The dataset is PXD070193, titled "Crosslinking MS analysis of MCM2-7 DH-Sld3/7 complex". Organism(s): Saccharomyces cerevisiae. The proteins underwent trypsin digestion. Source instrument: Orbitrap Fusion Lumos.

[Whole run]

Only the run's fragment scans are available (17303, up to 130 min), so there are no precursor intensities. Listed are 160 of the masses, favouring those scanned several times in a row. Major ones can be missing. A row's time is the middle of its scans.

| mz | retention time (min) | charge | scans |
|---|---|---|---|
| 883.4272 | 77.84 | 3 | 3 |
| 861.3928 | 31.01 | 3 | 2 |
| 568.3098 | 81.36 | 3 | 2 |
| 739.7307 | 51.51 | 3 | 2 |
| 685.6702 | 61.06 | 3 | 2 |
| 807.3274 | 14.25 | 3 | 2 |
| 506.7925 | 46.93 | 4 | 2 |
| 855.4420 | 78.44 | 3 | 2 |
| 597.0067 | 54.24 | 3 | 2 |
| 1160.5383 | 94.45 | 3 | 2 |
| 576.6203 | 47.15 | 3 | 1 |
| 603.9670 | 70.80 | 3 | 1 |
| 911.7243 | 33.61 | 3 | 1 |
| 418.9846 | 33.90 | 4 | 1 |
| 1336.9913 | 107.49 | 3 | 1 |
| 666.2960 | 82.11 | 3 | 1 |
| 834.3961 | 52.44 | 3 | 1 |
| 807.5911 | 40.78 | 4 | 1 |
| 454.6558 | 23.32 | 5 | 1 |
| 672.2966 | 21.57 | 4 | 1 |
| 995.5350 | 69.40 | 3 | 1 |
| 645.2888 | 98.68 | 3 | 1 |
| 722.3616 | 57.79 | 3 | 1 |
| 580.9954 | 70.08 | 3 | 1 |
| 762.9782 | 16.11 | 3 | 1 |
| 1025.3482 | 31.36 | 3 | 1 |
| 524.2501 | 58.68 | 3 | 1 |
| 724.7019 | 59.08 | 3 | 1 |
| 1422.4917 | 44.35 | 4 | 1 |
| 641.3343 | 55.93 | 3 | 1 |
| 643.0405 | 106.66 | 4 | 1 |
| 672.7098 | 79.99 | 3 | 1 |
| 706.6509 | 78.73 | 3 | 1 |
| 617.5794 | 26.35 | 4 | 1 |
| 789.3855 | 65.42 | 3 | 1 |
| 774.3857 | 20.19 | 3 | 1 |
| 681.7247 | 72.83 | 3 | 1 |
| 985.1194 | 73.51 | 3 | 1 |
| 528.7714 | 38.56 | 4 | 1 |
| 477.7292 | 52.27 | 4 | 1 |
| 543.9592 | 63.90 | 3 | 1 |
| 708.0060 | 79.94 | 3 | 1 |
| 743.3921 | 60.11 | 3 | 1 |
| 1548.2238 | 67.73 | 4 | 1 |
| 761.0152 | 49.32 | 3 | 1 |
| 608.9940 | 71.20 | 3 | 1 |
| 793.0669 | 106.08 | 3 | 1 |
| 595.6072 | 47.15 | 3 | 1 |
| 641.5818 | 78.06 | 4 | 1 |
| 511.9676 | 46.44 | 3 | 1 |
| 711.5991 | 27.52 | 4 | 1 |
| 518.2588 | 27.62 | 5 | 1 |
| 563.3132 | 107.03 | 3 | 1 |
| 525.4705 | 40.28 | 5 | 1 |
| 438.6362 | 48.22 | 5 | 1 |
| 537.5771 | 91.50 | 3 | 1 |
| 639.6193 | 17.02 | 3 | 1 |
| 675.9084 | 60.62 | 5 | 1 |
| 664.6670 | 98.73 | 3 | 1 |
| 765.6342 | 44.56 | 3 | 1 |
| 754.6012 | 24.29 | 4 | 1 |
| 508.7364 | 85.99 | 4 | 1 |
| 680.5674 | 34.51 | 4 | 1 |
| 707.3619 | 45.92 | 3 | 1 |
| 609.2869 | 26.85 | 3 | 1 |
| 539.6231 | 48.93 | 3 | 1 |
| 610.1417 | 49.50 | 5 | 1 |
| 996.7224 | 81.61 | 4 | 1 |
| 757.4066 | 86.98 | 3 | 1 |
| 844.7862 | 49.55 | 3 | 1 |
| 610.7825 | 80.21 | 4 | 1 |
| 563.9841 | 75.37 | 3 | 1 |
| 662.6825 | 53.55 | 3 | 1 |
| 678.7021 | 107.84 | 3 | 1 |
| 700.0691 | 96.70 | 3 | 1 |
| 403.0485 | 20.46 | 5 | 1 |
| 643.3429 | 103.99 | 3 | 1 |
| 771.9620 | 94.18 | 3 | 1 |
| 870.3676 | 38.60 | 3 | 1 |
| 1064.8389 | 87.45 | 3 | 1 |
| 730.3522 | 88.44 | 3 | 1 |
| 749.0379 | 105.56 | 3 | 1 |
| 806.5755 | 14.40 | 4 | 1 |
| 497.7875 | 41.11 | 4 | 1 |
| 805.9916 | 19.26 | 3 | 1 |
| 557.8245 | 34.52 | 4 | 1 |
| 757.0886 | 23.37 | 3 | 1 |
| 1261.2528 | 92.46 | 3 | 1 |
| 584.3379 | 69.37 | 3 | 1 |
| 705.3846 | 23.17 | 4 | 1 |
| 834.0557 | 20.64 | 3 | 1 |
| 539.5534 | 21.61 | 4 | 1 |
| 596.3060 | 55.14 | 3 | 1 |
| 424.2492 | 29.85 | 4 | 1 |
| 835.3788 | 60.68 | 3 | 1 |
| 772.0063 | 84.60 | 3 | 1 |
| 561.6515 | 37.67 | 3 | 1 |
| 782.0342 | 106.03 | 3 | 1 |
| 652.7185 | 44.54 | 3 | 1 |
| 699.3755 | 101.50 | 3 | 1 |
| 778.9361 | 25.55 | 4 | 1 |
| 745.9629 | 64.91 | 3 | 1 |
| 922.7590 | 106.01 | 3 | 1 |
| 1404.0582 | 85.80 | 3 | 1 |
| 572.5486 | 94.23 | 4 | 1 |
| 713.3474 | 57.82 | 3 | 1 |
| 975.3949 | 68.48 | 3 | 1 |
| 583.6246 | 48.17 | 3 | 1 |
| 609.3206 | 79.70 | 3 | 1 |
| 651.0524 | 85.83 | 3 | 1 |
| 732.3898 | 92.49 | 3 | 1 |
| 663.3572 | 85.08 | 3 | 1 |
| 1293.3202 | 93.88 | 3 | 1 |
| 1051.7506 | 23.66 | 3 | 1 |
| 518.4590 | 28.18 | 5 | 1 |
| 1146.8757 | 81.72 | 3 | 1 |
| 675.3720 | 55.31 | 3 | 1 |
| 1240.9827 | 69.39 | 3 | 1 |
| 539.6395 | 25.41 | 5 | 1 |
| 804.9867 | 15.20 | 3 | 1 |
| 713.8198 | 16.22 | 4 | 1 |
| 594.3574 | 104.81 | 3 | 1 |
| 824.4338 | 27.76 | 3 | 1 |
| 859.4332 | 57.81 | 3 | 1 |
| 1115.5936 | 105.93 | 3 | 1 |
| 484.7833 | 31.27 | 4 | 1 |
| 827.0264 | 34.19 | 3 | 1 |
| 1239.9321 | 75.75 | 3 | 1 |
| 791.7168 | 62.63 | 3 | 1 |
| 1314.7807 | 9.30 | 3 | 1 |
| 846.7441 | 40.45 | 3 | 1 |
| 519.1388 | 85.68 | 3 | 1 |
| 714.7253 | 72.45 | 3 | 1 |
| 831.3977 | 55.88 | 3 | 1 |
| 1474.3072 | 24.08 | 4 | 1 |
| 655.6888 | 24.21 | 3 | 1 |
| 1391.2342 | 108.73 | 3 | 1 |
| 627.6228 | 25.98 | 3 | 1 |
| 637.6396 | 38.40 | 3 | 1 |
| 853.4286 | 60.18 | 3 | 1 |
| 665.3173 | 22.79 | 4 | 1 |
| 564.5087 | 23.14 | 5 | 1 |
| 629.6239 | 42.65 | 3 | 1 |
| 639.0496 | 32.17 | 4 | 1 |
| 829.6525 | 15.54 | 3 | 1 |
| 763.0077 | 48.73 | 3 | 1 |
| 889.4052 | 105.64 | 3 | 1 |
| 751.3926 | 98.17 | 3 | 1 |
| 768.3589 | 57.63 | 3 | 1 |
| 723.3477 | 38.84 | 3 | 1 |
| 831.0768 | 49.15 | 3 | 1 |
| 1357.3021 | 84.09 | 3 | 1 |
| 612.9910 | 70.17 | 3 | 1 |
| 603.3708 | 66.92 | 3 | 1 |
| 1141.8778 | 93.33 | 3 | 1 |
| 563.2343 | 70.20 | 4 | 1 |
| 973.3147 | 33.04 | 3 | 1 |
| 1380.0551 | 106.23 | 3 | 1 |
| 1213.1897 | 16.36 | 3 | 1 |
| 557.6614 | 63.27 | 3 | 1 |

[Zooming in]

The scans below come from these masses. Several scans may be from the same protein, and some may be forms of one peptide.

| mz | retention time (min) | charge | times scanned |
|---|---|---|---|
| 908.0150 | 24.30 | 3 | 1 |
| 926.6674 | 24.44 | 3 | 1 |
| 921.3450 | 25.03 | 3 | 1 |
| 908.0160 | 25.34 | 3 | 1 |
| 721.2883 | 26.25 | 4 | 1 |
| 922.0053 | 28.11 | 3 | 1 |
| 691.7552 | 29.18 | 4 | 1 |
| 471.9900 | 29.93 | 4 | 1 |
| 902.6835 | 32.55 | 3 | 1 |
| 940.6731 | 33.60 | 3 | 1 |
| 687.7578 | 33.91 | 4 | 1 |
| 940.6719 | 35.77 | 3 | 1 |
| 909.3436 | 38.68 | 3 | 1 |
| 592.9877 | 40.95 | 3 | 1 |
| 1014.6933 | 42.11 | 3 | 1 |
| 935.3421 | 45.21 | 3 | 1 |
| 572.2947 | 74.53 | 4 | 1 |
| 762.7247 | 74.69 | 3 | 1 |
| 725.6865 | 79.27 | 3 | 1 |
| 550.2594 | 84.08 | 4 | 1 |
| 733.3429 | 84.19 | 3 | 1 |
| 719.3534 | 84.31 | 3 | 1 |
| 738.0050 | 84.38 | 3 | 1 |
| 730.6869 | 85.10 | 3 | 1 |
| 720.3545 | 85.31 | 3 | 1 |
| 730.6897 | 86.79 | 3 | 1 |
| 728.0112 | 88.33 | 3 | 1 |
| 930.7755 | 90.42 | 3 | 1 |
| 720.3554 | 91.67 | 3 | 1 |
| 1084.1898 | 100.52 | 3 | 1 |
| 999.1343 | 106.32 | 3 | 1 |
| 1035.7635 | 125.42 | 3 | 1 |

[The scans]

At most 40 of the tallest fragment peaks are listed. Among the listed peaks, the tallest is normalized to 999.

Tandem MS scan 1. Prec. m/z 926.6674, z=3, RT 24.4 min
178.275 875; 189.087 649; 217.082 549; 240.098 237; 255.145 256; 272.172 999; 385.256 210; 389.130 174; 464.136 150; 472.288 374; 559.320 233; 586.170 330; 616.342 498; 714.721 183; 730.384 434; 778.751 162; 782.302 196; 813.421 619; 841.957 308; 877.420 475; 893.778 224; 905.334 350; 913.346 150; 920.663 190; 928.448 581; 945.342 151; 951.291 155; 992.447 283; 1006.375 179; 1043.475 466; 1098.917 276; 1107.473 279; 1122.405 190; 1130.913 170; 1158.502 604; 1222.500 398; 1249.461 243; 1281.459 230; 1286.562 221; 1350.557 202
Plausible peptides:
1. SEGDEGQADEDEQQDDDM[Oxidation]NGSSLPR + a calcium ion in place of two protons (+37.947 Da) (site open) | fairly high
Source protein: DNA replication licensing factor MCM6 (MCM6, P53091)
Ion assignments: 272.172 y2; 189.087 a2; 813.421 y8-CH4SO; 1158.502 y11-CH4SO; 928.448 y9-CH4SO; 217.082 b2; 616.342 y6; 877.420 y8; 1043.475 y10-CH4SO; 730.384 y7; 1222.500 y11; 472.288 y4; 905.334 prec-CH4SO+++; 992.447 y9; 1107.473 y10; 1098.917 y20-CH4SO++; 255.145 y2-NH3; 1249.461 y23-CH4SO++; 559.320 y5; 1281.459 y23++; 1286.562 y12-CH4SO; 385.256 y3; 1350.557 y12; 920.663 prec-H2O+++; 1122.405 y20-NH3++; 389.130 b4; 1130.913 y20++; 945.342 y16++; 913.346 y16-CH4SO++

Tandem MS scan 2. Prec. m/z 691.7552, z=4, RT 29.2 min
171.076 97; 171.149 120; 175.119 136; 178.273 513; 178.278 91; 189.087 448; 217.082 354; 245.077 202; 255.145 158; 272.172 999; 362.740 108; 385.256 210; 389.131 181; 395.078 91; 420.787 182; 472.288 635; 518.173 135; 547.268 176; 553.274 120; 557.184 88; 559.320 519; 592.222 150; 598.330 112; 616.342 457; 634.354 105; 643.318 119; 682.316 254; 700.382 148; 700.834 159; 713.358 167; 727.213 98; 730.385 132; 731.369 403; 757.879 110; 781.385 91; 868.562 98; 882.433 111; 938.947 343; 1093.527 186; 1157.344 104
Plausible peptides:
1. SEGDEGQADEDEQQDDDM[Oxidation]NGSSLPR with an aluminium ion in place of three protons (+23.958 Da) (unlocalised) | low
Source protein: DNA replication licensing factor MCM6 (MCM6, P53091), if the peptide is right
Ion assignments: 272.172 y2; 472.288 y4; 559.320 y5; 616.342 y6; 189.087 a2; 217.082 b2; 385.256 y3; 245.077 int(DE); 389.131 b4; 713.358 y7-NH3; 255.145 y2-NH3; 175.119 y1; 518.173 b5; 730.385 y7; 598.330 y6-H2O; 1157.344 b11; 557.184 b6-H2O

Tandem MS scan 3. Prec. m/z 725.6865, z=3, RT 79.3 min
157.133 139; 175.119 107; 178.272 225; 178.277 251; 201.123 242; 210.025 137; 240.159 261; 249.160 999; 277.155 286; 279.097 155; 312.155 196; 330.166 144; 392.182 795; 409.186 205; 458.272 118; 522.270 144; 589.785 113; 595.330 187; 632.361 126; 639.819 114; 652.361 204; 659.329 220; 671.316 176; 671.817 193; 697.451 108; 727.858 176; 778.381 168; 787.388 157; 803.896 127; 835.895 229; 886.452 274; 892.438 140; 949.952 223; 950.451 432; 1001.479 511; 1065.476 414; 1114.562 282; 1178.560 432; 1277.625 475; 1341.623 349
Plausible peptides:
1. IYDLN[Deamidated]TIYIDYQHLSM[Oxidation]R | high
Source protein: DNA replication licensing factor MCM6 (MCM6, P53091)
Ion assignments: 249.160 a2; 392.182 b3; 1001.479 y8-CH4SO; 1277.625 y10-CH4SO; 950.451 y7; 1178.560 y9; 1065.476 y8; 1341.623 y10; 277.155 b2; 1114.562 y9-CH4SO; 886.452 y7-CH4SO; 201.123 int(LS); 835.895 y13++; 949.952 y15++; 659.329 y5; 409.186 y3; 671.817 y10++ M+1; 595.330 y5-CH4SO; 671.316 y10++; 727.858 y11++; 778.381 y12++; 787.388 y6; 279.097 int(YD); 330.166 y5++; 522.270 y4; 892.438 y14++; 803.896 y13-CH4SO++; 458.272 y4-CH4SO; 589.785 y9++; 175.119 y1

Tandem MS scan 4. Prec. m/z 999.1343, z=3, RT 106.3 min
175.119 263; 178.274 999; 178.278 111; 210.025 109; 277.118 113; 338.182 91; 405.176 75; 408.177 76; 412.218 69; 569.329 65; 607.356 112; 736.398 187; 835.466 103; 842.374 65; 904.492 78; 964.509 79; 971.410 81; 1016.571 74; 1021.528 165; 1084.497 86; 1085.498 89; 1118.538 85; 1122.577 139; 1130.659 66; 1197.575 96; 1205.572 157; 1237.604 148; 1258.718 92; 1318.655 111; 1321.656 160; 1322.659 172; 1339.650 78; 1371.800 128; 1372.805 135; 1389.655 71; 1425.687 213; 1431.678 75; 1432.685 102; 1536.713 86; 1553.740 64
Plausible peptides:
1. EAFEQFLEDFSVQSTDTGEVEK[Acetyl]VYR | low
Source protein: DNA replication licensing factor MCM6 (MCM6, P53091), if the peptide is right
Ion assignments: 175.119 y1; 1425.687 y12; 736.398 y5; 1021.528 y8; 1237.604 y10; 1122.577 y9; 607.356 y4; 835.466 y6; 338.182 y2; 1536.713 y13-NH3; 964.509 y7; 405.176 int(FEQ); 1553.740 y13

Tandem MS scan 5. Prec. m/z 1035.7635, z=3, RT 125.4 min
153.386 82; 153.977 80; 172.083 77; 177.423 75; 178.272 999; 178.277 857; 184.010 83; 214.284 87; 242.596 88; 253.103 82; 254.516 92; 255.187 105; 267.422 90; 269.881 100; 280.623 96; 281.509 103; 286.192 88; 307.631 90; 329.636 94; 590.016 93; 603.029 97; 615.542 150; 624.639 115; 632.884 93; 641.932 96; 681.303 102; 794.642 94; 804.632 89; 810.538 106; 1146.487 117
Plausible peptides: no peptide assigned

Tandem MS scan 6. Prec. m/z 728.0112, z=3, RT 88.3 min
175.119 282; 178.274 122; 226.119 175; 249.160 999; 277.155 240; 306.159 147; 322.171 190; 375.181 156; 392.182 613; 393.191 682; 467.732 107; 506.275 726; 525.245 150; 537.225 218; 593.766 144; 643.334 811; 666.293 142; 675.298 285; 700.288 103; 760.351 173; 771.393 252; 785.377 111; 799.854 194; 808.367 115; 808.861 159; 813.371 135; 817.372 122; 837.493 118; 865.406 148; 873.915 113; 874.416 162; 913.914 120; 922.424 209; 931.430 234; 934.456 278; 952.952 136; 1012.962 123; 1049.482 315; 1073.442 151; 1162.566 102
Against scan 3, this peptide measures about 6.97 Da heavier. Recurring here: scan 3's b2, b3 and y1.
Plausible peptides:
1. IYDLNTIYIDYQHLSMR plus an aluminium ion in place of three protons (+23.958 Da), site not determined | fairly high
Source protein: DNA replication licensing factor MCM6 (MCM6, P53091)
Ion assignments: 249.160 a2; 643.334 y5; 506.275 y4; 393.191 y3; 392.182 b3; 675.298 y10++; 175.119 y1; 934.456 y7; 771.393 y6; 277.155 b2; 537.225 y8++; 322.171 y5++; 375.181 y3-H2O; 1073.442 y8; 306.159 y2; 593.766 y9++; 666.293 y10-H2O++; 467.732 y7++

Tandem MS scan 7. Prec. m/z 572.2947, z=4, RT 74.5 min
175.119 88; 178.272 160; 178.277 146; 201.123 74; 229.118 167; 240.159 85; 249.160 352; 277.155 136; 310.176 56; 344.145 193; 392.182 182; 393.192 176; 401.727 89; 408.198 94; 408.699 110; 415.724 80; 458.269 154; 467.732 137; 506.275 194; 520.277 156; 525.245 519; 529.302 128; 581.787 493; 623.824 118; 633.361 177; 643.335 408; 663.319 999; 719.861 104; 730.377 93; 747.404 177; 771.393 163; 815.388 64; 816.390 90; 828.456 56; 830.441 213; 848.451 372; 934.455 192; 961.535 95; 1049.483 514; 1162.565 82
Compared with scan 6, this peptide measures about 104.14 Da heavier. The peaks in common include that scan's y1, y3, y4, y5, y6, y7 and y7++.
Plausible peptides:
1. KIYDLNTIYIDYQHLSMR | high
Source protein: DNA replication licensing factor MCM6 (MCM6, P53091)
Ion assignments: 663.319 y10++; 525.245 y8++; 1049.483 y8; 581.787 y9++; 643.335 y5; 848.451 b7; 249.160 int(IY-CO); 830.441 b7-H2O; 506.275 y4; 934.455 y7; 392.182 int(IYD); 747.404 b6; 633.361 b5; 393.192 y3; 229.118 int(DL); 771.393 y6; 520.277 b4; 467.732 y7++; 277.155 int(IY); 719.861 y11++; 961.535 b8; 730.377 b6-NH3; 175.119 y1; 1162.565 y9; 415.724 b7-H2O++; 201.123 int(LS)

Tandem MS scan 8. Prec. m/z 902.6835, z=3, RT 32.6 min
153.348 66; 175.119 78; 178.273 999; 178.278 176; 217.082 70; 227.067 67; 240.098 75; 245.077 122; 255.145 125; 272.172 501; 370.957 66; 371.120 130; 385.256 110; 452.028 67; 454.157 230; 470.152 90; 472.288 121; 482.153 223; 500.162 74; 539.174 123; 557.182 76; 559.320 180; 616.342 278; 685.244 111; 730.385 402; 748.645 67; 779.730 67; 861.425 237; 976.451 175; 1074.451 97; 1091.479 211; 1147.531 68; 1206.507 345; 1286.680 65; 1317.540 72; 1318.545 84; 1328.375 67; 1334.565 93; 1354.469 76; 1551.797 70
Compared with scan 1, the neutral mass is about 71.95 Da lighter. Recurring here: that scan's b2, y2, y3, y4, y5, y6 and y7.
Plausible peptides:
1. SEGD[Dehydrated]EGQADEDEQQDDDMNGSSLPR | medium
2. SEGDE[Dehydrated]GQADEDEQQDDDMNGSSLPR | very low
Source protein: DNA replication licensing factor MCM6 (MCM6, P53091), if the peptide is right
Ion assignments, assuming the first: 272.172 y2; 730.385 y7; 1206.507 y11; 616.342 y6; 861.425 y8; 482.153 b5-H2O; 1091.479 y10; 559.320 y5; 976.451 y9; 371.120 b4; 255.145 y2-NH3; 539.174 b6-H2O; 245.077 int(DE); 472.288 y4; 685.244 b7; 385.256 y3; 1074.451 y10-NH3; 1334.565 y12; 1318.545 y12-NH3 M+1; 175.119 y1; 1354.469 b13-H2O; 557.182 b6; 500.162 b5; 1317.540 y12-NH3; 217.082 b2; 227.067 int(D[Dehydrated]E)

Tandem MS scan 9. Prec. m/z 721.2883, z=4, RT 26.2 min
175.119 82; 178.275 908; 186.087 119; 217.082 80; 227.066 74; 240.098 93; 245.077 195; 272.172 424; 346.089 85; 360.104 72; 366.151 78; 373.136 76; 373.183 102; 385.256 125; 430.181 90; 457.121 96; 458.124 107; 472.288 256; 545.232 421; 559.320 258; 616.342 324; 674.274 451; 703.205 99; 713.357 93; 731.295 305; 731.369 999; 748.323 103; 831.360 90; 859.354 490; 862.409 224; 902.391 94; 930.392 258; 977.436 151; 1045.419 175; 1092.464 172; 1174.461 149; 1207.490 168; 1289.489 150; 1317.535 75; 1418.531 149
Plausible peptides:
1. RSEGDEGQADDDEQQDDDM[Oxidation]NGSSLPR | high
Source protein: a variant or close relative of DNA replication licensing factor MCM6 (MCM6, P53091)
Ion assignments: 859.354 b8; 674.274 b6; 272.172 y2; 545.232 b5; 616.342 y6; 731.295 b7; 559.320 y5; 930.392 b9; 472.288 y4; 245.077 int(DE); 1045.419 b10; 385.256 y3; 186.087 int(GQ); 373.183 b3; 902.391 a9; 713.357 y7-NH3; 430.181 b8++; 831.360 a8; 346.089 int(DDD); 175.119 y1; 217.082 int(SE); 366.151 b7++; 373.136 int(DEQ); 227.066 int(DE-H2O); 360.104 int(DDE)

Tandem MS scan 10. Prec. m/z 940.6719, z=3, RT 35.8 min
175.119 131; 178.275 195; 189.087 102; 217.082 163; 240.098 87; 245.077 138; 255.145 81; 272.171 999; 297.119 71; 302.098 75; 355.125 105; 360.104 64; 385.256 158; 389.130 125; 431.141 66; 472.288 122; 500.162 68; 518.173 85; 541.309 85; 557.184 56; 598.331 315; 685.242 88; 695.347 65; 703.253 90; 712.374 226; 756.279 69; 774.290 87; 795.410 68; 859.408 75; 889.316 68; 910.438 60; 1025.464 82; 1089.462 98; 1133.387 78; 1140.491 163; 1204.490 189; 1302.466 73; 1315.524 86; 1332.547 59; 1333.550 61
Against scan 1, the neutral mass is about 42.01 Da heavier. Shared peaks include that scan's b2, b4, y2, y3 and y4.
Plausible peptides:
1. SEGDEGQADEDEQQDDDM[Oxidation]NGS[Phospho]SLPR | fairly high
Source protein: DNA replication licensing factor MCM6 (MCM6, P53091)
Ion assignments: 272.171 y2; 598.331 y6-H3PO4; 712.374 y7-H3PO4; 1204.490 y11-H3PO4; 217.082 b2; 385.256 y3; 245.077 int(DE); 175.119 y1; 389.130 b4; 472.288 y4; 189.087 a2; 1089.462 y10-H3PO4; 703.253 b7; 685.242 b7-H2O; 774.290 b8; 541.309 y5-H3PO4; 518.173 b5; 255.145 y2-NH3; 1133.387 b11; 302.098 int(EGD); 859.408 y8-H3PO4; 1302.466 y11; 756.279 b8-H2O; 500.162 b5-H2O; 889.316 b9; 431.141 int(EGDE); 360.104 int(DED); 1333.550 y12-H3PO4 M+1; 1332.547 y12-H3PO4; 557.184 b6-H2O

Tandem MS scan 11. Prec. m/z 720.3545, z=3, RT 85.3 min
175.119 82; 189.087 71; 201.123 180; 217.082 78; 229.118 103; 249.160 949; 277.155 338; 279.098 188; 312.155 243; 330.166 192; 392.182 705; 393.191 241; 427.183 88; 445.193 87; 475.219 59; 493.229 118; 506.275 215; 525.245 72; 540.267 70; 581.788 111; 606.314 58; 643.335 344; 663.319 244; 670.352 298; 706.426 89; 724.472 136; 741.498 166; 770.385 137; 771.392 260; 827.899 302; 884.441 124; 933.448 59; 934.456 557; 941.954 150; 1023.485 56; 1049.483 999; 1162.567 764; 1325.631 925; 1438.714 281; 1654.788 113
Relative to scan 3, the neutral mass is about 16.00 Da lighter. The peaks in common include that scan's b2, b3 and y1. Moved by the same mass: scan 3's y3 to 393.191, y4 to 506.275, y5 to 643.335, y6 to 771.392, y7 to 934.456.
Plausible peptides:
1. IYDLN[Deamidated]TIYIDYQHLSMR | high
Source protein: DNA replication licensing factor MCM6 (MCM6, P53091)
Ion assignments: 1049.483 y8; 249.160 a2; 1325.631 y10; 1162.567 y9; 392.182 b3; 934.456 y7; 643.335 y5; 277.155 b2; 827.899 y13++; 1438.714 y11; 771.392 y6; 663.319 y10++; 312.155 int(LN[Deamidated]T-H2O); 393.191 y3; 506.275 y4; 330.166 int(LN[Deamidated]T); 279.098 int(YD); 201.123 int(LS); 941.954 y15++; 770.385 y12++; 884.441 y14++; 493.229 int(N[Deamidated]TIY); 1654.788 y13; 581.788 y9++; 229.118 int(DL); 445.193 int(DLN[Deamidated]T); 175.119 y1; 217.082 int(N[Deamidated]T); 525.245 y8++; 189.087 int(N[Deamidated]T-CO); 933.448 y15-NH3++; 1023.485 y16++

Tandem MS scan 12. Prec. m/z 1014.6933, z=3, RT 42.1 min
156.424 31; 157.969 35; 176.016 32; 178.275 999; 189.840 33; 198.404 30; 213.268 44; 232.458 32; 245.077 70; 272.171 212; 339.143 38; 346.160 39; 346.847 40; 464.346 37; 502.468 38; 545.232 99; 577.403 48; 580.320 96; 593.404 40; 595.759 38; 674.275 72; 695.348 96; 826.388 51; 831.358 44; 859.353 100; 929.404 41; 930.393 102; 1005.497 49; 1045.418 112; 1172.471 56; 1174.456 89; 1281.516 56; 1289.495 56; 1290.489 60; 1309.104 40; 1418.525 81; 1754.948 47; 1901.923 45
Relative to scan 9, the neutral mass is about 159.93 Da heavier. The peaks in common include scan 9's b5, b6, b8, b9, b10 and y2.
Plausible peptides:
1. RSEGDEGQADDDEQQDDDM[Oxidation]NGS[Phospho]S[Phospho]LPR | low
Source protein: a variant or close relative of DNA replication licensing factor MCM6 (MCM6, P53091), if the peptide is right
Ion assignments: 272.171 y2; 1045.418 b10; 930.393 b9; 859.353 b8; 545.232 b5; 674.275 b6; 831.358 a8

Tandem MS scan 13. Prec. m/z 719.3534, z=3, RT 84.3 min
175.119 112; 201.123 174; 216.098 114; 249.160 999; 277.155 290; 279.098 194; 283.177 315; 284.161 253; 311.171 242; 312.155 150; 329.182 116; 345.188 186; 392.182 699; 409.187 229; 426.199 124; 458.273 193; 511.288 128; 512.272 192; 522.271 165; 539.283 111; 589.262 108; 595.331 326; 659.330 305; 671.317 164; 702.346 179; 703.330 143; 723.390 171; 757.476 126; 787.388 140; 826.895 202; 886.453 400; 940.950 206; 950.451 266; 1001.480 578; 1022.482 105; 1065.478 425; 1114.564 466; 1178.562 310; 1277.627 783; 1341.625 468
Relative to scan 3, this peptide measures about 19.00 Da lighter. The peaks in common include that scan's y4, y5, y6, y7, y8, y9, y10 and y10++.
Plausible peptides:
1. IYDLNT[Dehydrated]IYIDYQHLSM[Oxidation]R | medium
Source protein: DNA replication licensing factor MCM6 (MCM6, P53091), if the peptide is right
Ion assignments: 249.160 a2; 1277.627 y10-CH4SO; 392.182 b3; 1001.480 y8-CH4SO; 1341.625 y10; 1114.564 y9-CH4SO; 1065.478 y8; 886.453 y7-CH4SO; 595.331 y5-CH4SO; 1178.562 y9; 659.330 y5; 277.155 b2; 950.451 y7; 311.171 int(LNT[Dehydrated]); 409.187 y3; 279.098 int(YD); 458.273 y4-CH4SO; 345.188 y3-CH4SO; 702.346 b6; 201.123 int(LS); 723.390 y6-CH4SO; 522.271 y4; 671.317 y10++; 787.388 y6; 426.199 int(DLNT[Dehydrated]); 175.119 y1

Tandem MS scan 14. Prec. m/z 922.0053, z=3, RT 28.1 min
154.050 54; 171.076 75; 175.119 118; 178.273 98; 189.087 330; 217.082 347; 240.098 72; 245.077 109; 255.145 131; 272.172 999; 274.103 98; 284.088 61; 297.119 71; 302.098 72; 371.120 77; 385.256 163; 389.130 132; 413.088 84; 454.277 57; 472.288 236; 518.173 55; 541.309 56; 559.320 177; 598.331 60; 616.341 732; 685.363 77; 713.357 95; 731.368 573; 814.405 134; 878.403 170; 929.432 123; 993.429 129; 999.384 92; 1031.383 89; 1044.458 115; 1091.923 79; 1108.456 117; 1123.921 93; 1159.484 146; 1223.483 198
Plausible peptides:
1. SEGDEGQADEDEQQDDDM[Oxidation]NGSSLPR with an aluminium ion in place of three protons (+23.958 Da) (unlocalised) | low
Source protein: DNA replication licensing factor MCM6 (MCM6, P53091), if the peptide is right
Ion assignments: 272.172 y2; 616.341 y6; 217.082 b2; 189.087 a2; 472.288 y4; 559.320 y5; 385.256 y3; 389.130 b4; 255.145 y2-NH3; 175.119 y1; 245.077 int(DE); 274.103 b3; 713.357 y7-NH3; 1123.921 y20++; 999.384 y18-CH4SO++; 1031.383 y18++; 1091.923 y20-CH4SO++; 371.120 b4-H2O; 302.098 int(EGD); 284.088 int(EGD-H2O); 598.331 y6-H2O; 454.277 y4-H2O; 541.309 y5-H2O; 518.173 b5

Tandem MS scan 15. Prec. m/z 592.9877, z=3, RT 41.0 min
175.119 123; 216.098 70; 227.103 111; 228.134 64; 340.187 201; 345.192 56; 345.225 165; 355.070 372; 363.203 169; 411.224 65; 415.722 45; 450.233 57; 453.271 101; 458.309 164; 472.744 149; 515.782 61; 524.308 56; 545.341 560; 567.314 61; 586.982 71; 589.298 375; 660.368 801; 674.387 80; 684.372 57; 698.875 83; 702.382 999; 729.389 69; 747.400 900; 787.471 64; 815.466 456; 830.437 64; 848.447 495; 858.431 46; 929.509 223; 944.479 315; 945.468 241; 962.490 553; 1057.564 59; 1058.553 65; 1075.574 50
Plausible peptides:
1. KYAPELLNTSDSLK[Acetyl]R | fairly high
Source protein: DNA replication licensing factor MCM6 (MCM6, P53091)
Ion assignments: 702.382 b6; 747.400 y6; 660.368 y5; 545.341 y4; 962.490 y8; 848.447 y7; 815.466 b7; 589.298 b5; 944.479 y8-H2O; 945.468 y8-NH3; 929.509 b8; 340.187 int(PEL); 363.203 b3; 345.225 y2; 458.309 y3; 472.744 y8-H2O++; 175.119 y1; 227.103 int(PE); 453.271 int(PELL); 698.875 y12-H2O++; 674.387 a6; 586.982 prec-H2O+++; 216.098 int(NT); 729.389 y6-H2O; 411.224 int(APEL); 1058.553 y9-NH3; 228.134 int(LN); 830.437 y7-H2O; 787.471 a7; 567.314 int(PELLN); 515.782 b9++; 1057.564 y9-H2O; 684.372 b6-H2O; 345.192 b3-H2O; 1075.574 y9; 415.722 y7-H2O++

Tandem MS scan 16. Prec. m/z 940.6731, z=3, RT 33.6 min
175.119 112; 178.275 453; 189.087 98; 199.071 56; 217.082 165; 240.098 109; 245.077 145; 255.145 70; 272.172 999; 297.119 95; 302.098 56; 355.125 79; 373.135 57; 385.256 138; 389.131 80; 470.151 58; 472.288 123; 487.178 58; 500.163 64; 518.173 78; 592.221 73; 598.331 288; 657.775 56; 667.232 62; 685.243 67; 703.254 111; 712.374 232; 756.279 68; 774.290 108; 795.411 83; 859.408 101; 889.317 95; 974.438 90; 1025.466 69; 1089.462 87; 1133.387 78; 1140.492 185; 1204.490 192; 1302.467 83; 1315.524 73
The same precursor as scan 10, but 2 min earlier. Shared peaks include scan 10's b8, b9, b11, y1, y2, y3, y4 and y11.
Plausible peptides:
1. SEGDEGQADEDEQQDDDM[Oxidation]NGS[Phospho]SLPR | fairly high
Source protein: DNA replication licensing factor MCM6 (MCM6, P53091)
Ion assignments: 272.172 y2; 598.331 y6-H3PO4; 712.374 y7-H3PO4; 1204.490 y11-H3PO4; 217.082 b2; 245.077 int(DE); 385.256 y3; 472.288 y4; 175.119 y1; 703.254 b7; 774.290 b8; 859.408 y8-H3PO4; 189.087 a2; 889.317 b9; 974.438 y9-H3PO4; 1089.462 y10-H3PO4; 1302.467 y11; 389.131 b4; 355.125 int(DEQ-H2O); 1133.387 b11; 518.173 b5; 255.145 y2-NH3; 756.279 b8-H2O; 685.243 b7-H2O; 500.163 b5-H2O; 487.178 int(QQDD); 373.135 int(DEQ); 302.098 int(EGD); 199.071 b2-H2O

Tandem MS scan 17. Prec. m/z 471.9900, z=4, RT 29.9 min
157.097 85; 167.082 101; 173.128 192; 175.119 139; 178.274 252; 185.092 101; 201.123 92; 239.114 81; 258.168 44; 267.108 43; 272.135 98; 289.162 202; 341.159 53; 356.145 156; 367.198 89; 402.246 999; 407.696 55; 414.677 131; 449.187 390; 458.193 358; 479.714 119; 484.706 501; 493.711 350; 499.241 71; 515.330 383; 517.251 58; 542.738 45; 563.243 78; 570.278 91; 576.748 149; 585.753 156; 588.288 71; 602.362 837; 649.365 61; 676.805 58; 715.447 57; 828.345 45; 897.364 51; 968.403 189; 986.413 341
Plausible peptides:
1. THFHSAM[Oxidation]SAPSLSLLNR | high
Source protein: E3 ubiquitin-protein ligase TOM1 (TOM1, Q03280)
Ion assignments: 402.246 y3; 602.362 y5; 484.706 b9-H2O++; 449.187 b8-H2O++; 515.330 y4; 458.193 b8++; 493.711 b9++; 986.413 b9; 289.162 y2; 173.128 int(SL-CO); 968.403 b9-H2O; 585.753 b11++; 576.748 b11-H2O++; 175.119 y1; 414.677 b7++; 185.092 int(PS); 167.082 int(PS-H2O); 272.135 y2-NH3; 201.123 int(SL); 157.097 int(PS-CO); 239.114 b2; 676.805 b13-H2O++; 715.447 y6; 341.159 b6++; 897.364 b8-H2O; 828.345 b7; 258.168 y4++

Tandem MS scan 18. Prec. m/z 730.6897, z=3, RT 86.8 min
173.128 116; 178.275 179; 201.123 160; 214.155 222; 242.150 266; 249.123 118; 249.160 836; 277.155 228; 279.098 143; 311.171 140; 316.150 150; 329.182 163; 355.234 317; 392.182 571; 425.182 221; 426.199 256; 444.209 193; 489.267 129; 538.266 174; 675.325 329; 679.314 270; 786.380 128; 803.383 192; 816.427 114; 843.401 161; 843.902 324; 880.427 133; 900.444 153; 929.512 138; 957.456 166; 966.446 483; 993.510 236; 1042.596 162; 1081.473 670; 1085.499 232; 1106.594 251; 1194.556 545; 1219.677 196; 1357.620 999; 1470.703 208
Against scan 6, this peptide measures about 8.04 Da heavier. The peaks in common include that scan's b2 and b3. Moved by the same mass, divided by the ion's charge: that scan's y8 to 1081.473, y10++ to 679.314.
Plausible peptides:
1. IYDLNTIYIDYQHLSM[Dioxidation]R | fairly high
Source protein: DNA replication licensing factor MCM6 (MCM6, P53091)
Ion assignments: 1357.620 y10; 249.160 a2; 1081.473 y8; 392.182 b3; 1194.556 y9; 966.446 y7; 675.325 y5; 843.902 y13++ M+1; 679.314 y10++; 277.155 b2; 425.182 y3; 1470.703 y11; 444.209 int(DLNT); 803.383 y6; 538.266 y4; 957.456 y15++; 329.182 int(LNT); 843.401 y13++; 201.123 int(LS); 279.098 int(YD); 311.171 int(LNT-H2O); 786.380 y12++; 173.128 int(LS-CO)

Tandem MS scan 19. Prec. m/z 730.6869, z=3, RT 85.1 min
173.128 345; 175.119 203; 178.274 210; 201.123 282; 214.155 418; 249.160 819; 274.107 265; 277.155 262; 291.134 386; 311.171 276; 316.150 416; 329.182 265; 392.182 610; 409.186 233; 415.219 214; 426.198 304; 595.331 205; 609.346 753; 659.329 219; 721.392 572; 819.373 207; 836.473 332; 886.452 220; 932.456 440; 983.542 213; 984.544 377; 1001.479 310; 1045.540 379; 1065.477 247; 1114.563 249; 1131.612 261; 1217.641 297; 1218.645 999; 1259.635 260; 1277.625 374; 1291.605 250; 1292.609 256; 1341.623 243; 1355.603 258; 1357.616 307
Plausible peptides: unassigned

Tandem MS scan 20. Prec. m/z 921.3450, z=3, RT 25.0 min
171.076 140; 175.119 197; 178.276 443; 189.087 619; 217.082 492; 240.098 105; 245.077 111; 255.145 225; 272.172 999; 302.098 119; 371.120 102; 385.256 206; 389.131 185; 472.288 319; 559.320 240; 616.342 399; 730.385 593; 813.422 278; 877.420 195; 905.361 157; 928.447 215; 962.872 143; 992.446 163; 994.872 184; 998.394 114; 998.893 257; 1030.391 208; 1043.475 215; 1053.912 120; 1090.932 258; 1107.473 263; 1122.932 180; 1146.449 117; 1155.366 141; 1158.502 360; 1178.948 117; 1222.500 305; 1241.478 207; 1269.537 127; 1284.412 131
Compared with scan 1, the neutral mass is about 15.97 Da lighter. The peaks in common include scan 1's y4, y5, y6, y7, y8, y9, y10 and y11. Shifted by that mass, divided by the ion's charge: that scan's y20++ to 1122.932.
Plausible peptides:
1. SEGDEGQADEDEQQDDDM[Oxidation]NGSSLPR, carrying a sodium ion in place of a proton (+21.982 Da) at an undetermined site | fairly high
Source protein: DNA replication licensing factor MCM6 (MCM6, P53091)
Ion assignments: 272.172 y2; 189.087 a2; 730.385 y7; 217.082 b2; 616.342 y6; 1158.502 y11-CH4SO; 472.288 y4; 1222.500 y11; 813.422 y8-CH4SO; 1107.473 y10; 1090.932 y20-CH4SO++; 998.893 y18-CH4SO++ M+1; 559.320 y5; 255.145 y2-NH3; 928.447 y9-CH4SO; 1043.475 y10-CH4SO; 1030.391 y18++; 385.256 y3; 175.119 y1; 877.420 y8; 389.131 b4; 994.872 y17++; 1122.932 y20++; 992.446 y9; 962.872 y17-CH4SO++; 1155.366 b11; 1284.412 b12; 302.098 int(EGD); 1178.948 y21-NH3++; 998.394 y18-CH4SO++; 245.077 int(DE); 371.120 b4-H2O

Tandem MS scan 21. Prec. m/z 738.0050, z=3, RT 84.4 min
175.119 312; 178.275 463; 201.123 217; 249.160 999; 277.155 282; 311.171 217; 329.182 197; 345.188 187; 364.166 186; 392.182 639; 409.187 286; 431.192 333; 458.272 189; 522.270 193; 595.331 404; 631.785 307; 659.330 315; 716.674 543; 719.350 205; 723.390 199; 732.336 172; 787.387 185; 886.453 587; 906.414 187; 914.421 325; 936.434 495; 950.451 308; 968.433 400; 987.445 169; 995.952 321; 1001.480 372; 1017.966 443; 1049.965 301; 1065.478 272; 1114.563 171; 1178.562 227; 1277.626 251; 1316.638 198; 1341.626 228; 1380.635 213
Against scan 3, this peptide measures about 36.96 Da heavier. The peaks in common include scan 3's y3, y4, y5, y6, y7, y8, y9 and y10. Moved by the same mass, divided by the ion's charge: that scan's y15++ to 968.433.
Plausible peptides:
1. IYDLNTIYIDYQHLSM[Oxidation]R plus a calcium ion in place of two protons (+37.947 Da), site not determined | fairly high
Source protein: DNA replication licensing factor MCM6 (MCM6, P53091)
Ion assignments: 249.160 a2; 392.182 int(YID); 886.453 y7-CH4SO; 716.674 prec-CH4SO+++; 936.434 y15-CH4SO++; 1017.966 y16-CH4SO++; 595.331 y5-CH4SO; 968.433 y15++; 1001.480 y8-CH4SO; 659.330 y5; 175.119 y1; 950.451 y7; 1049.965 y16++; 409.187 y3; 277.155 b2; 1065.478 y8; 1277.626 y10-CH4SO; 1341.626 y10; 1178.562 y9; 311.171 int(LNT-H2O); 719.350 y11-NH3++; 723.390 y6-CH4SO; 329.182 int(LNT); 522.270 y4; 458.272 y4-CH4SO; 345.188 y3-CH4SO; 787.387 y6; 732.336 prec-NH3+++; 1114.563 y9-CH4SO

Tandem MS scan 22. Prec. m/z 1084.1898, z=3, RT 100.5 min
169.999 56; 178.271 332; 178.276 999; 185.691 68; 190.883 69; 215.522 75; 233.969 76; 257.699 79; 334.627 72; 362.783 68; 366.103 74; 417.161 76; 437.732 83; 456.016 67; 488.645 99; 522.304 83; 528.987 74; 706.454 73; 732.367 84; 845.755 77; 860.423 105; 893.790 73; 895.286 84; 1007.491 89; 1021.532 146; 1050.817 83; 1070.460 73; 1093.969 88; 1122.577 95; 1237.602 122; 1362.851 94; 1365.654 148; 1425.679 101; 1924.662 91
Plausible peptides:
1. VREAFEQFLEDFSVQSTDTGEVEK[Acetyl]VYR | very low
Source protein: DNA replication licensing factor MCM6 (MCM6, P53091), if the peptide is right
Ion assignments: 1021.532 y8; 1237.602 y10; 860.423 b7; 1425.679 y12; 1122.577 y9; 1007.491 b8; 732.367 b6

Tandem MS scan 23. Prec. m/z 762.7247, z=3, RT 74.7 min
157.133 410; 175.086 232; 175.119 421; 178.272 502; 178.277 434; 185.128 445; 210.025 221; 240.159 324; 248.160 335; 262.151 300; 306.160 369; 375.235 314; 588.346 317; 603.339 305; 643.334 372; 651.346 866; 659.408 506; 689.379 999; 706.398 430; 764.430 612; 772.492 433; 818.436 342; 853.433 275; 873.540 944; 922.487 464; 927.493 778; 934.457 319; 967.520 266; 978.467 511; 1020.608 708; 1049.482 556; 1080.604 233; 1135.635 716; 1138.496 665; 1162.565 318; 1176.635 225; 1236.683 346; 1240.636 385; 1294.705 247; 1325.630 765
Same neutral mass as scan 7, at another charge and at about the same time. Shared peaks include that scan's y1, y5, y7, y8 and y9.
Plausible peptides:
1. KIYDLNTIYIDYQHLSMR | fairly high
Source protein: DNA replication licensing factor MCM6 (MCM6, P53091)
Ion assignments: 1325.630 y10; 1049.482 y8; 175.119 y1; 643.334 y5; 306.160 y2; 934.457 y7; 1162.565 y9

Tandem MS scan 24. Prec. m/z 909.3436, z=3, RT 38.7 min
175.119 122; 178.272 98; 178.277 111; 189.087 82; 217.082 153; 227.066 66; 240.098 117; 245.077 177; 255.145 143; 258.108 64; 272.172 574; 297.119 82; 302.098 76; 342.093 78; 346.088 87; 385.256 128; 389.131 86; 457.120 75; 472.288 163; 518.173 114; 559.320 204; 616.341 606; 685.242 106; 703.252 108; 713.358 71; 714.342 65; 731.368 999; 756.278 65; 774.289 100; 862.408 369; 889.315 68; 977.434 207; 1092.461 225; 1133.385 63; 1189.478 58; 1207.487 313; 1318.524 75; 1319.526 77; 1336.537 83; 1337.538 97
Compared with scan 9, the neutral mass is about 156.12 Da lighter. The peaks in common include scan 9's y1, y2, y3, y4, y5 and y6. Moved by the same mass: that scan's b8 to 703.252 (b7 here), b9 to 774.289 (b8 here), b10 to 889.315 (b9 here).
Plausible peptides:
1. SEGDEGQADDDEQQDDDM[Oxidation]NGSSLPR | high
Source protein: a variant or close relative of DNA replication licensing factor MCM6 (MCM6, P53091)
Ion assignments: 616.341 y6; 272.172 y2; 559.320 y5; 245.077 int(DE); 472.288 y4; 217.082 b2; 255.145 y2-NH3; 385.256 y3; 175.119 y1; 240.098 int(EQ-H2O); 518.173 b5; 703.252 b7; 685.242 b7-H2O; 774.289 b8; 346.088 int(DDD); 389.131 b4; 189.087 a2; 302.098 int(EGD); 713.358 y7-NH3; 889.315 b9; 227.066 int(DE-H2O); 756.278 b8-H2O; 258.108 int(EQ)

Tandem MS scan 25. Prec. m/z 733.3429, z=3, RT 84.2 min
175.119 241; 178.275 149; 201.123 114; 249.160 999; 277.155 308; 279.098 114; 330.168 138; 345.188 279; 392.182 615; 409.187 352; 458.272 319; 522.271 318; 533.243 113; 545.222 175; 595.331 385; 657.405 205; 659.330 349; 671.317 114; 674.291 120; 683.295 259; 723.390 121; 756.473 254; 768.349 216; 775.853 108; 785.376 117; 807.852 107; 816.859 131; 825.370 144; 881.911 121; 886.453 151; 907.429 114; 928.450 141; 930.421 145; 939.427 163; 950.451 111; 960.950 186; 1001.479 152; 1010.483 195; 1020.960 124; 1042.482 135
Compared with scan 6, the neutral mass is about 16.00 Da heavier. The peaks in common include scan 6's b2, b3 and y1. Moved by the same mass, divided by the ion's charge: scan 6's y3 to 409.187, y4 to 522.271, y5 to 659.330, y5++ to 330.168, y7 to 950.451.
Plausible peptides:
1. IYDLNTIYIDYQHLSM[Oxidation]R with an aluminium ion in place of three protons (+23.958 Da) (unlocalised) | fairly high
Source protein: DNA replication licensing factor MCM6 (MCM6, P53091)
Ion assignments: 249.160 a2; 392.182 b3; 595.331 y5-CH4SO; 409.187 y3; 659.330 y5; 458.272 y4-CH4SO; 522.271 y4; 277.155 b2; 345.188 y3-CH4SO; 683.295 y10++; 175.119 y1; 545.222 y8++; 886.453 y7-CH4SO; 930.421 b15-NH3++; 330.168 y5++; 723.390 y6-CH4SO; 674.291 y10-H2O++; 201.123 int(LS); 279.098 int(YD); 950.451 y7

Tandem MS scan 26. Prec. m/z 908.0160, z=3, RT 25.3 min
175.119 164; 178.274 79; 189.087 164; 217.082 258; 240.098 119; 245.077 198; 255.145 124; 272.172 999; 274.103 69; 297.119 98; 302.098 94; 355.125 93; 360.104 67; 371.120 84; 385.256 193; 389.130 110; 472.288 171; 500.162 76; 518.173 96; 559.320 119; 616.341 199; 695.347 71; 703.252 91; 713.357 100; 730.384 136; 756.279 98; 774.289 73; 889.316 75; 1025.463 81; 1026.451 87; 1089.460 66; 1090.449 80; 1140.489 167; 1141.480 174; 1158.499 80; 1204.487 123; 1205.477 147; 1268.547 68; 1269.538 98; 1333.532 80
Plausible peptides:
1. SEGDEGQADEDEQQDDD[Dehydrated]M[Oxidation]NGSSLPR | low
2. SEGDEGQADEDEQQDD[Dehydrated]DM[Oxidation]NGSSLPR | low
3. SEGDEGQADEDEQQD[Dehydrated]DDM[Oxidation]NGSSLPR | very low
Source protein: DNA replication licensing factor MCM6 (MCM6, P53091)
Ion assignments, assuming the first: 272.172 y2; 217.082 b2; 616.341 y6; 245.077 int(DE); 385.256 y3; 472.288 y4; 1140.489 y11-CH4SO; 175.119 y1; 189.087 a2; 730.384 y7; 255.145 y2-NH3; 1204.487 y11; 559.320 y5; 389.130 b4; 713.357 y7-NH3; 756.279 b8-H2O; 518.173 b5; 302.098 int(EGD); 703.252 b7; 371.120 b4-H2O; 1025.463 y10-CH4SO; 500.162 b5-H2O; 889.316 b9; 774.289 b8; 274.103 b3; 1268.547 y12-CH4SO; 360.104 int(DED); 1089.460 y10

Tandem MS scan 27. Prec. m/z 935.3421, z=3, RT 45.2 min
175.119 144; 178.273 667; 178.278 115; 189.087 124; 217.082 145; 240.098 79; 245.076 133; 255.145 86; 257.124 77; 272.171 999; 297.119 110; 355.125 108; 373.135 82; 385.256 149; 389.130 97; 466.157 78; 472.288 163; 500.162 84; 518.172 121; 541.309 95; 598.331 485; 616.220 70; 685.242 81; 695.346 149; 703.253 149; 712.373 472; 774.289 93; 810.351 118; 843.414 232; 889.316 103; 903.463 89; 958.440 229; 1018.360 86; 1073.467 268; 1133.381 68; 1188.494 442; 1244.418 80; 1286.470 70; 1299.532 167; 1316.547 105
Relative to scan 10, this peptide measures about 15.99 Da lighter. Shared peaks include that scan's b7, b8, b9, b11, y1, y2, y3 and y4. Moved by the same mass: scan 10's y11 to 1286.470.
Plausible peptides:
1. SEGDEGQADEDEQQDDDMNGS[Phospho]SLPR | high
Source protein: DNA replication licensing factor MCM6 (MCM6, P53091)
Ion assignments: 272.171 y2; 598.331 y6-H3PO4; 712.373 y7-H3PO4; 1188.494 y11-H3PO4; 1073.467 y10-H3PO4; 843.414 y8-H3PO4; 958.440 y9-H3PO4; 472.288 y4; 385.256 y3; 703.253 b7; 217.082 b2; 175.119 y1; 245.076 int(DE); 189.087 a2; 518.172 b5; 810.351 y7; 355.125 int(DEQ-H2O); 1316.547 y12-H3PO4; 889.316 b9; 389.130 b4; 541.309 y5-H3PO4; 774.289 b8; 255.145 y2-NH3; 1018.360 b10; 500.162 b5-H2O; 373.135 int(DEQ); 685.242 b7-H2O; 1244.418 b12-H2O; 257.124 int(QQ); 1286.470 y11; 1133.381 b11

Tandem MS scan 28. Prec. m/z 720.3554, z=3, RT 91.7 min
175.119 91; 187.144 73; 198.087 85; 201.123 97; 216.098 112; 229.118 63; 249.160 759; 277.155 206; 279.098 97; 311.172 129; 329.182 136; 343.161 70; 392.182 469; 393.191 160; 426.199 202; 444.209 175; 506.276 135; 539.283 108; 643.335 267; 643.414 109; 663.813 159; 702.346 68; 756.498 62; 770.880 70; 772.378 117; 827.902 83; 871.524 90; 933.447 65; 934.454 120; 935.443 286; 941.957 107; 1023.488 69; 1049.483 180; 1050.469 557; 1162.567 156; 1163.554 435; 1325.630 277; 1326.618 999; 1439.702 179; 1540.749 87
Same precursor as scan 11, but 6 min later. A modification may sit on another residue here, which would move the fragments between the two sites. Recurring here: scan 11's b3, y1, y3, y4, y5, y13++, y15++ and y16++.
Plausible peptides:
1. IYDLNTIYIDYQ[Deamidated]HLSMR | high
Source protein: DNA replication licensing factor MCM6 (MCM6, P53091)
Ion assignments: 1326.618 y10; 249.160 a2; 1050.469 y8; 392.182 b3; 1163.554 y9; 935.443 y7; 643.335 y5; 277.155 b2; 1439.702 y11; 444.209 int(DLNT); 393.191 y3; 663.813 y10++; 329.182 int(LNT); 506.276 y4; 311.172 int(LNT-H2O); 772.378 y6; 216.098 int(NT); 941.957 y15++; 279.098 int(YD); 201.123 int(LS); 175.119 y1; 1540.749 y12; 198.087 int(NT-H2O); 827.902 y13++; 343.161 int(DLN); 770.880 y12++; 1023.488 y16++; 702.346 b6-H2O; 933.447 y15-NH3++; 229.118 int(DL)

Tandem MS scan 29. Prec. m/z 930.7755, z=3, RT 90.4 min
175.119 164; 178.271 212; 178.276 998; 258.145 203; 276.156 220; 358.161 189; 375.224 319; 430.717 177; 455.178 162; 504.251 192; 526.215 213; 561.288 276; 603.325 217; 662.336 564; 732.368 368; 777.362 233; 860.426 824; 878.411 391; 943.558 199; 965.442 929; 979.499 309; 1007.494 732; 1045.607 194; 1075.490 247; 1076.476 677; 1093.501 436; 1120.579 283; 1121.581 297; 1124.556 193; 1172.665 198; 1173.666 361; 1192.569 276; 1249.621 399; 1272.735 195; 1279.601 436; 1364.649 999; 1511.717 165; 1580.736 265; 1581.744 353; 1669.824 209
Plausible peptides:
1. VREAFEQFLEDFSVQSTDTGEVEK | high
Source protein: DNA replication licensing factor MCM6 (MCM6, P53091)
Ion assignments: 1364.649 b11; 965.442 y9; 860.426 b7; 1007.494 b8; 1076.476 y10-NH3; 662.336 y6; 1279.601 y12; 1093.501 y10; 1249.621 b10; 878.411 y8; 732.368 b6; 1581.744 b13-H2O M+1; 375.224 y3; 979.499 a8; 1121.581 b9 M+1; 1120.579 b9; 1192.569 y11; 561.288 y5; 1580.736 b13-H2O; 1075.490 y10-H2O; 777.362 y7; 276.156 y2; 603.325 b5; 258.145 y2-H2O; 504.251 b8++; 358.161 int(LED); 430.717 b7++; 1511.717 b12

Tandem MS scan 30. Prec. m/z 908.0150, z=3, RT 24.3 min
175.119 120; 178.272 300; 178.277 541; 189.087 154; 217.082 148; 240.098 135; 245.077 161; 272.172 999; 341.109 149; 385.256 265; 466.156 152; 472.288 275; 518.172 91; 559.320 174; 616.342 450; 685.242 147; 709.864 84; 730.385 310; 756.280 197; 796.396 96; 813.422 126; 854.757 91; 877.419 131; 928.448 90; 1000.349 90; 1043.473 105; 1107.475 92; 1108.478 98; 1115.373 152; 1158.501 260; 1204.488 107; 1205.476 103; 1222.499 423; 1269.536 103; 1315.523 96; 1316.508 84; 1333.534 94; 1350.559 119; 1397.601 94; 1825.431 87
Plausible peptides:
1. SEGDEGQAD[Dehydrated]EDEQQDDDM[Oxidation]NGSSLPR | very low
2. SEGD[Dehydrated]EGQADEDEQQDDDM[Oxidation]NGSSLPR | very low
3. SEGDEGQADE[Dehydrated]DEQQDDDM[Oxidation]NGSSLPR | very low
4. SEGDEGQADED[Dehydrated]EQQDDDM[Oxidation]NGSSLPR | very low
Source protein: DNA replication licensing factor MCM6 (MCM6, P53091), if the peptide is right
Ion assignments, assuming the first: 272.172 y2; 616.342 y6; 1222.499 y11; 730.385 y7; 472.288 y4; 385.256 y3; 1158.501 y11-CH4SO; 756.280 b8-H2O; 559.320 y5; 245.077 int(DE); 189.087 a2; 1115.373 b11; 217.082 b2; 685.242 b7-H2O; 877.419 y8; 813.422 y8-CH4SO; 175.119 y1; 1350.559 y12; 1204.488 y11-H2O; 1043.473 y10-CH4SO; 1205.476 y11-NH3; 1108.478 y10 M+1; 1333.534 y12-NH3; 1107.475 y10; 518.172 b5; 928.448 y9-CH4SO; 1000.349 b10

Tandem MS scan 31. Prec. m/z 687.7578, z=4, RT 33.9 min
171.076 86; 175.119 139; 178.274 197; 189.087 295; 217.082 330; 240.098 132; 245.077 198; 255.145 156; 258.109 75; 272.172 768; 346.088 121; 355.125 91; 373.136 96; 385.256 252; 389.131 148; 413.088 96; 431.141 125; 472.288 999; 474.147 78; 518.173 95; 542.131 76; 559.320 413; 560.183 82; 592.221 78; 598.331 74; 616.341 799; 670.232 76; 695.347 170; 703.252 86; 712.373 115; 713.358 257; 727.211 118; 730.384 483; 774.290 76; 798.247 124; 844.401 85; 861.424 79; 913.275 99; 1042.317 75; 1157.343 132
Against scan 27, the neutral mass is about 56.00 Da lighter. Recurring here: scan 27's b2, b4, y1, y2, y3 and y4.
Plausible peptides:
1. SEGDEGQADEDEQQDDDMNGSSLPR with an aluminium ion in place of three protons (+23.958 Da); the site is not settled | fairly high
Source protein: DNA replication licensing factor MCM6 (MCM6, P53091)
Ion assignments: 472.288 y4; 616.341 y6; 272.172 y2; 730.384 y7; 559.320 y5; 217.082 b2; 189.087 a2; 713.358 y7-NH3; 385.256 y3; 245.077 int(DE); 255.145 y2-NH3; 389.131 b4; 175.119 y1; 1157.343 b11; 240.098 int(EQ-H2O); 431.141 int(ADED); 798.247 b8; 346.088 int(DDD); 727.211 b7; 712.373 y7-H2O; 913.275 b9; 373.136 int(DEQ); 355.125 int(DEQ-H2O); 844.401 y8-NH3; 861.424 y8; 474.147 int(QDDD); 542.131 b5; 1042.317 b10; 258.109 int(EQ); 598.331 y6-H2O

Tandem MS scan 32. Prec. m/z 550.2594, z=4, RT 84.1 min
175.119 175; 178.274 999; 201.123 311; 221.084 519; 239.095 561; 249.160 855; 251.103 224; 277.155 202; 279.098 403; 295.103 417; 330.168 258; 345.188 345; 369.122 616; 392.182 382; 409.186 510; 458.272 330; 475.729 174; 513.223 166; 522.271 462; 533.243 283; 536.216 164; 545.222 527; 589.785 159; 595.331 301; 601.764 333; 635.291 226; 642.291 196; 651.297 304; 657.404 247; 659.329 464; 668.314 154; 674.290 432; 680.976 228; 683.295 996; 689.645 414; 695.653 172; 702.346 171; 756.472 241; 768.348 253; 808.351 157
The same neutral mass as scan 25, at another charge and at about the same time. Recurring here: scan 25's b3, y1, y3, y4, y5, y5++, y8++ and y10++.
Plausible peptides:
1. IYDLNTIYIDYQHLSM[Oxidation]R and an aluminium ion in place of three protons (+23.958 Da), position not fixed by the fragments | fairly high
Source protein: DNA replication licensing factor MCM6 (MCM6, P53091)
Ion assignments: 683.295 y10++; 249.160 a2; 545.222 y8++; 409.186 y3; 659.329 y5; 522.271 y4; 674.290 y10-H2O++; 279.098 int(YD); 392.182 b3; 345.188 y3-CH4SO; 601.764 y9++; 458.272 y4-CH4SO; 201.123 int(LS); 651.297 y10-CH4SO++; 595.331 y5-CH4SO; 330.168 y5++; 251.103 int(YD-CO); 277.155 b2; 175.119 y1; 475.729 y7++; 695.653 y16+++; 702.346 b6-H2O; 513.223 y8-CH4SO++; 536.216 y8-H2O++

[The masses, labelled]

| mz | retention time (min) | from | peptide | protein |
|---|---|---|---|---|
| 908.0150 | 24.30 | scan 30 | SEGDEGQAD[Dehydrated]EDEQQDDDM[Oxidation]NGSSLPR (only a guess) | MCM6, if the peptide is right |
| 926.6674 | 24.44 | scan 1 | SEGDEGQADEDEQQDDDM[Oxidation]NGSSLPR and a calcium ion in place of two protons (+37.947 Da), position not fixed by the fragments | MCM6 |
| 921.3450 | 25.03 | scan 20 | SEGDEGQADEDEQQDDDM[Oxidation]NGSSLPR with a sodium ion in place of a proton (+21.982 Da) (unlocalised) | MCM6 |
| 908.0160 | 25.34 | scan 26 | SEGDEGQADEDEQQDDD[Dehydrated]M[Oxidation]NGSSLPR (site uncertain) | MCM6 |
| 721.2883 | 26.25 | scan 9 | RSEGDEGQADDDEQQDDDM[Oxidation]NGSSLPR | a variant or close relative of MCM6 |
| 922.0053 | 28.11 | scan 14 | SEGDEGQADEDEQQDDDM[Oxidation]NGSSLPR and an aluminium ion in place of three protons (+23.958 Da), position not fixed by the fragments (only a guess) | MCM6, if the peptide is right |
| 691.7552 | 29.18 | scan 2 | SEGDEGQADEDEQQDDDM[Oxidation]NGSSLPR plus an aluminium ion in place of three protons (+23.958 Da), site not determined (only a guess) | MCM6, if the peptide is right |
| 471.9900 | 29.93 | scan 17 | THFHSAM[Oxidation]SAPSLSLLNR | TOM1 |
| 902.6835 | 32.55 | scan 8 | SEGD[Dehydrated]EGQADEDEQQDDDMNGSSLPR (uncertain) | MCM6, if the peptide is right |
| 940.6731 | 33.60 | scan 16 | SEGDEGQADEDEQQDDDM[Oxidation]NGS[Phospho]SLPR | MCM6 |
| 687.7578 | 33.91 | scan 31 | SEGDEGQADEDEQQDDDMNGSSLPR + an aluminium ion in place of three protons (+23.958 Da) (site open) | MCM6 |
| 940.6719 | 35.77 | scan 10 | SEGDEGQADEDEQQDDDM[Oxidation]NGS[Phospho]SLPR | MCM6 |
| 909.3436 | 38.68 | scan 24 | SEGDEGQADDDEQQDDDM[Oxidation]NGSSLPR | a variant or close relative of MCM6 |
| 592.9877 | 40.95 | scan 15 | KYAPELLNTSDSLK[Acetyl]R | MCM6 |
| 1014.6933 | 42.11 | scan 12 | RSEGDEGQADDDEQQDDDM[Oxidation]NGS[Phospho]S[Phospho]LPR (uncertain) | a variant or close relative of MCM6, if the peptide is right |
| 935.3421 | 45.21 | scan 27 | SEGDEGQADEDEQQDDDMNGS[Phospho]SLPR | MCM6 |
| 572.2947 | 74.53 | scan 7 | KIYDLNTIYIDYQHLSMR | MCM6 |
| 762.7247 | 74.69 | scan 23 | KIYDLNTIYIDYQHLSMR | MCM6 |
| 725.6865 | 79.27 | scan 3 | IYDLN[Deamidated]TIYIDYQHLSM[Oxidation]R | MCM6 |
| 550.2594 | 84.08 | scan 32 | IYDLNTIYIDYQHLSM[Oxidation]R + an aluminium ion in place of three protons (+23.958 Da) (site open) | MCM6 |
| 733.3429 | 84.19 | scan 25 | IYDLNTIYIDYQHLSM[Oxidation]R with an aluminium ion in place of three protons (+23.958 Da) (unlocalised) | MCM6 |
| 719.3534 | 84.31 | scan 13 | IYDLNT[Dehydrated]IYIDYQHLSM[Oxidation]R (uncertain) | MCM6, if the peptide is right |
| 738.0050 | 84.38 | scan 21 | IYDLNTIYIDYQHLSM[Oxidation]R, carrying a calcium ion in place of two protons (+37.947 Da) at an undetermined site | MCM6 |
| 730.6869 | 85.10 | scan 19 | unknown | - |
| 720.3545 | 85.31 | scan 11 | IYDLN[Deamidated]TIYIDYQHLSMR | MCM6 |
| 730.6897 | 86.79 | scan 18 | IYDLNTIYIDYQHLSM[Dioxidation]R | MCM6 |
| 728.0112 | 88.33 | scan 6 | IYDLNTIYIDYQHLSMR + an aluminium ion in place of three protons (+23.958 Da) (site open) | MCM6 |
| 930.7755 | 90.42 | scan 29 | VREAFEQFLEDFSVQSTDTGEVEK | MCM6 |
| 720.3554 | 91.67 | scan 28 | IYDLNTIYIDYQ[Deamidated]HLSMR | MCM6 |
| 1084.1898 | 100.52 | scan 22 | VREAFEQFLEDFSVQSTDTGEVEK[Acetyl]VYR (only a guess) | MCM6, if the peptide is right |
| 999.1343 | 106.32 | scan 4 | EAFEQFLEDFSVQSTDTGEVEK[Acetyl]VYR (only a guess) | MCM6, if the peptide is right |
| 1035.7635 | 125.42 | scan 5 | unknown | - |

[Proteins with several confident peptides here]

- Scans 1, 3, 6, 7, 9, 10, 11, 15, 16, 18, 20, 21, 23, 24, 25, 26, 27, 28, 29, 31 and 32: 7 peptides of DNA replication licensing factor MCM6 (MCM6, P53091) or of its close relatives. Scans 2, 4, 8, 12, 13, 14, 22 and 30 may belong here too.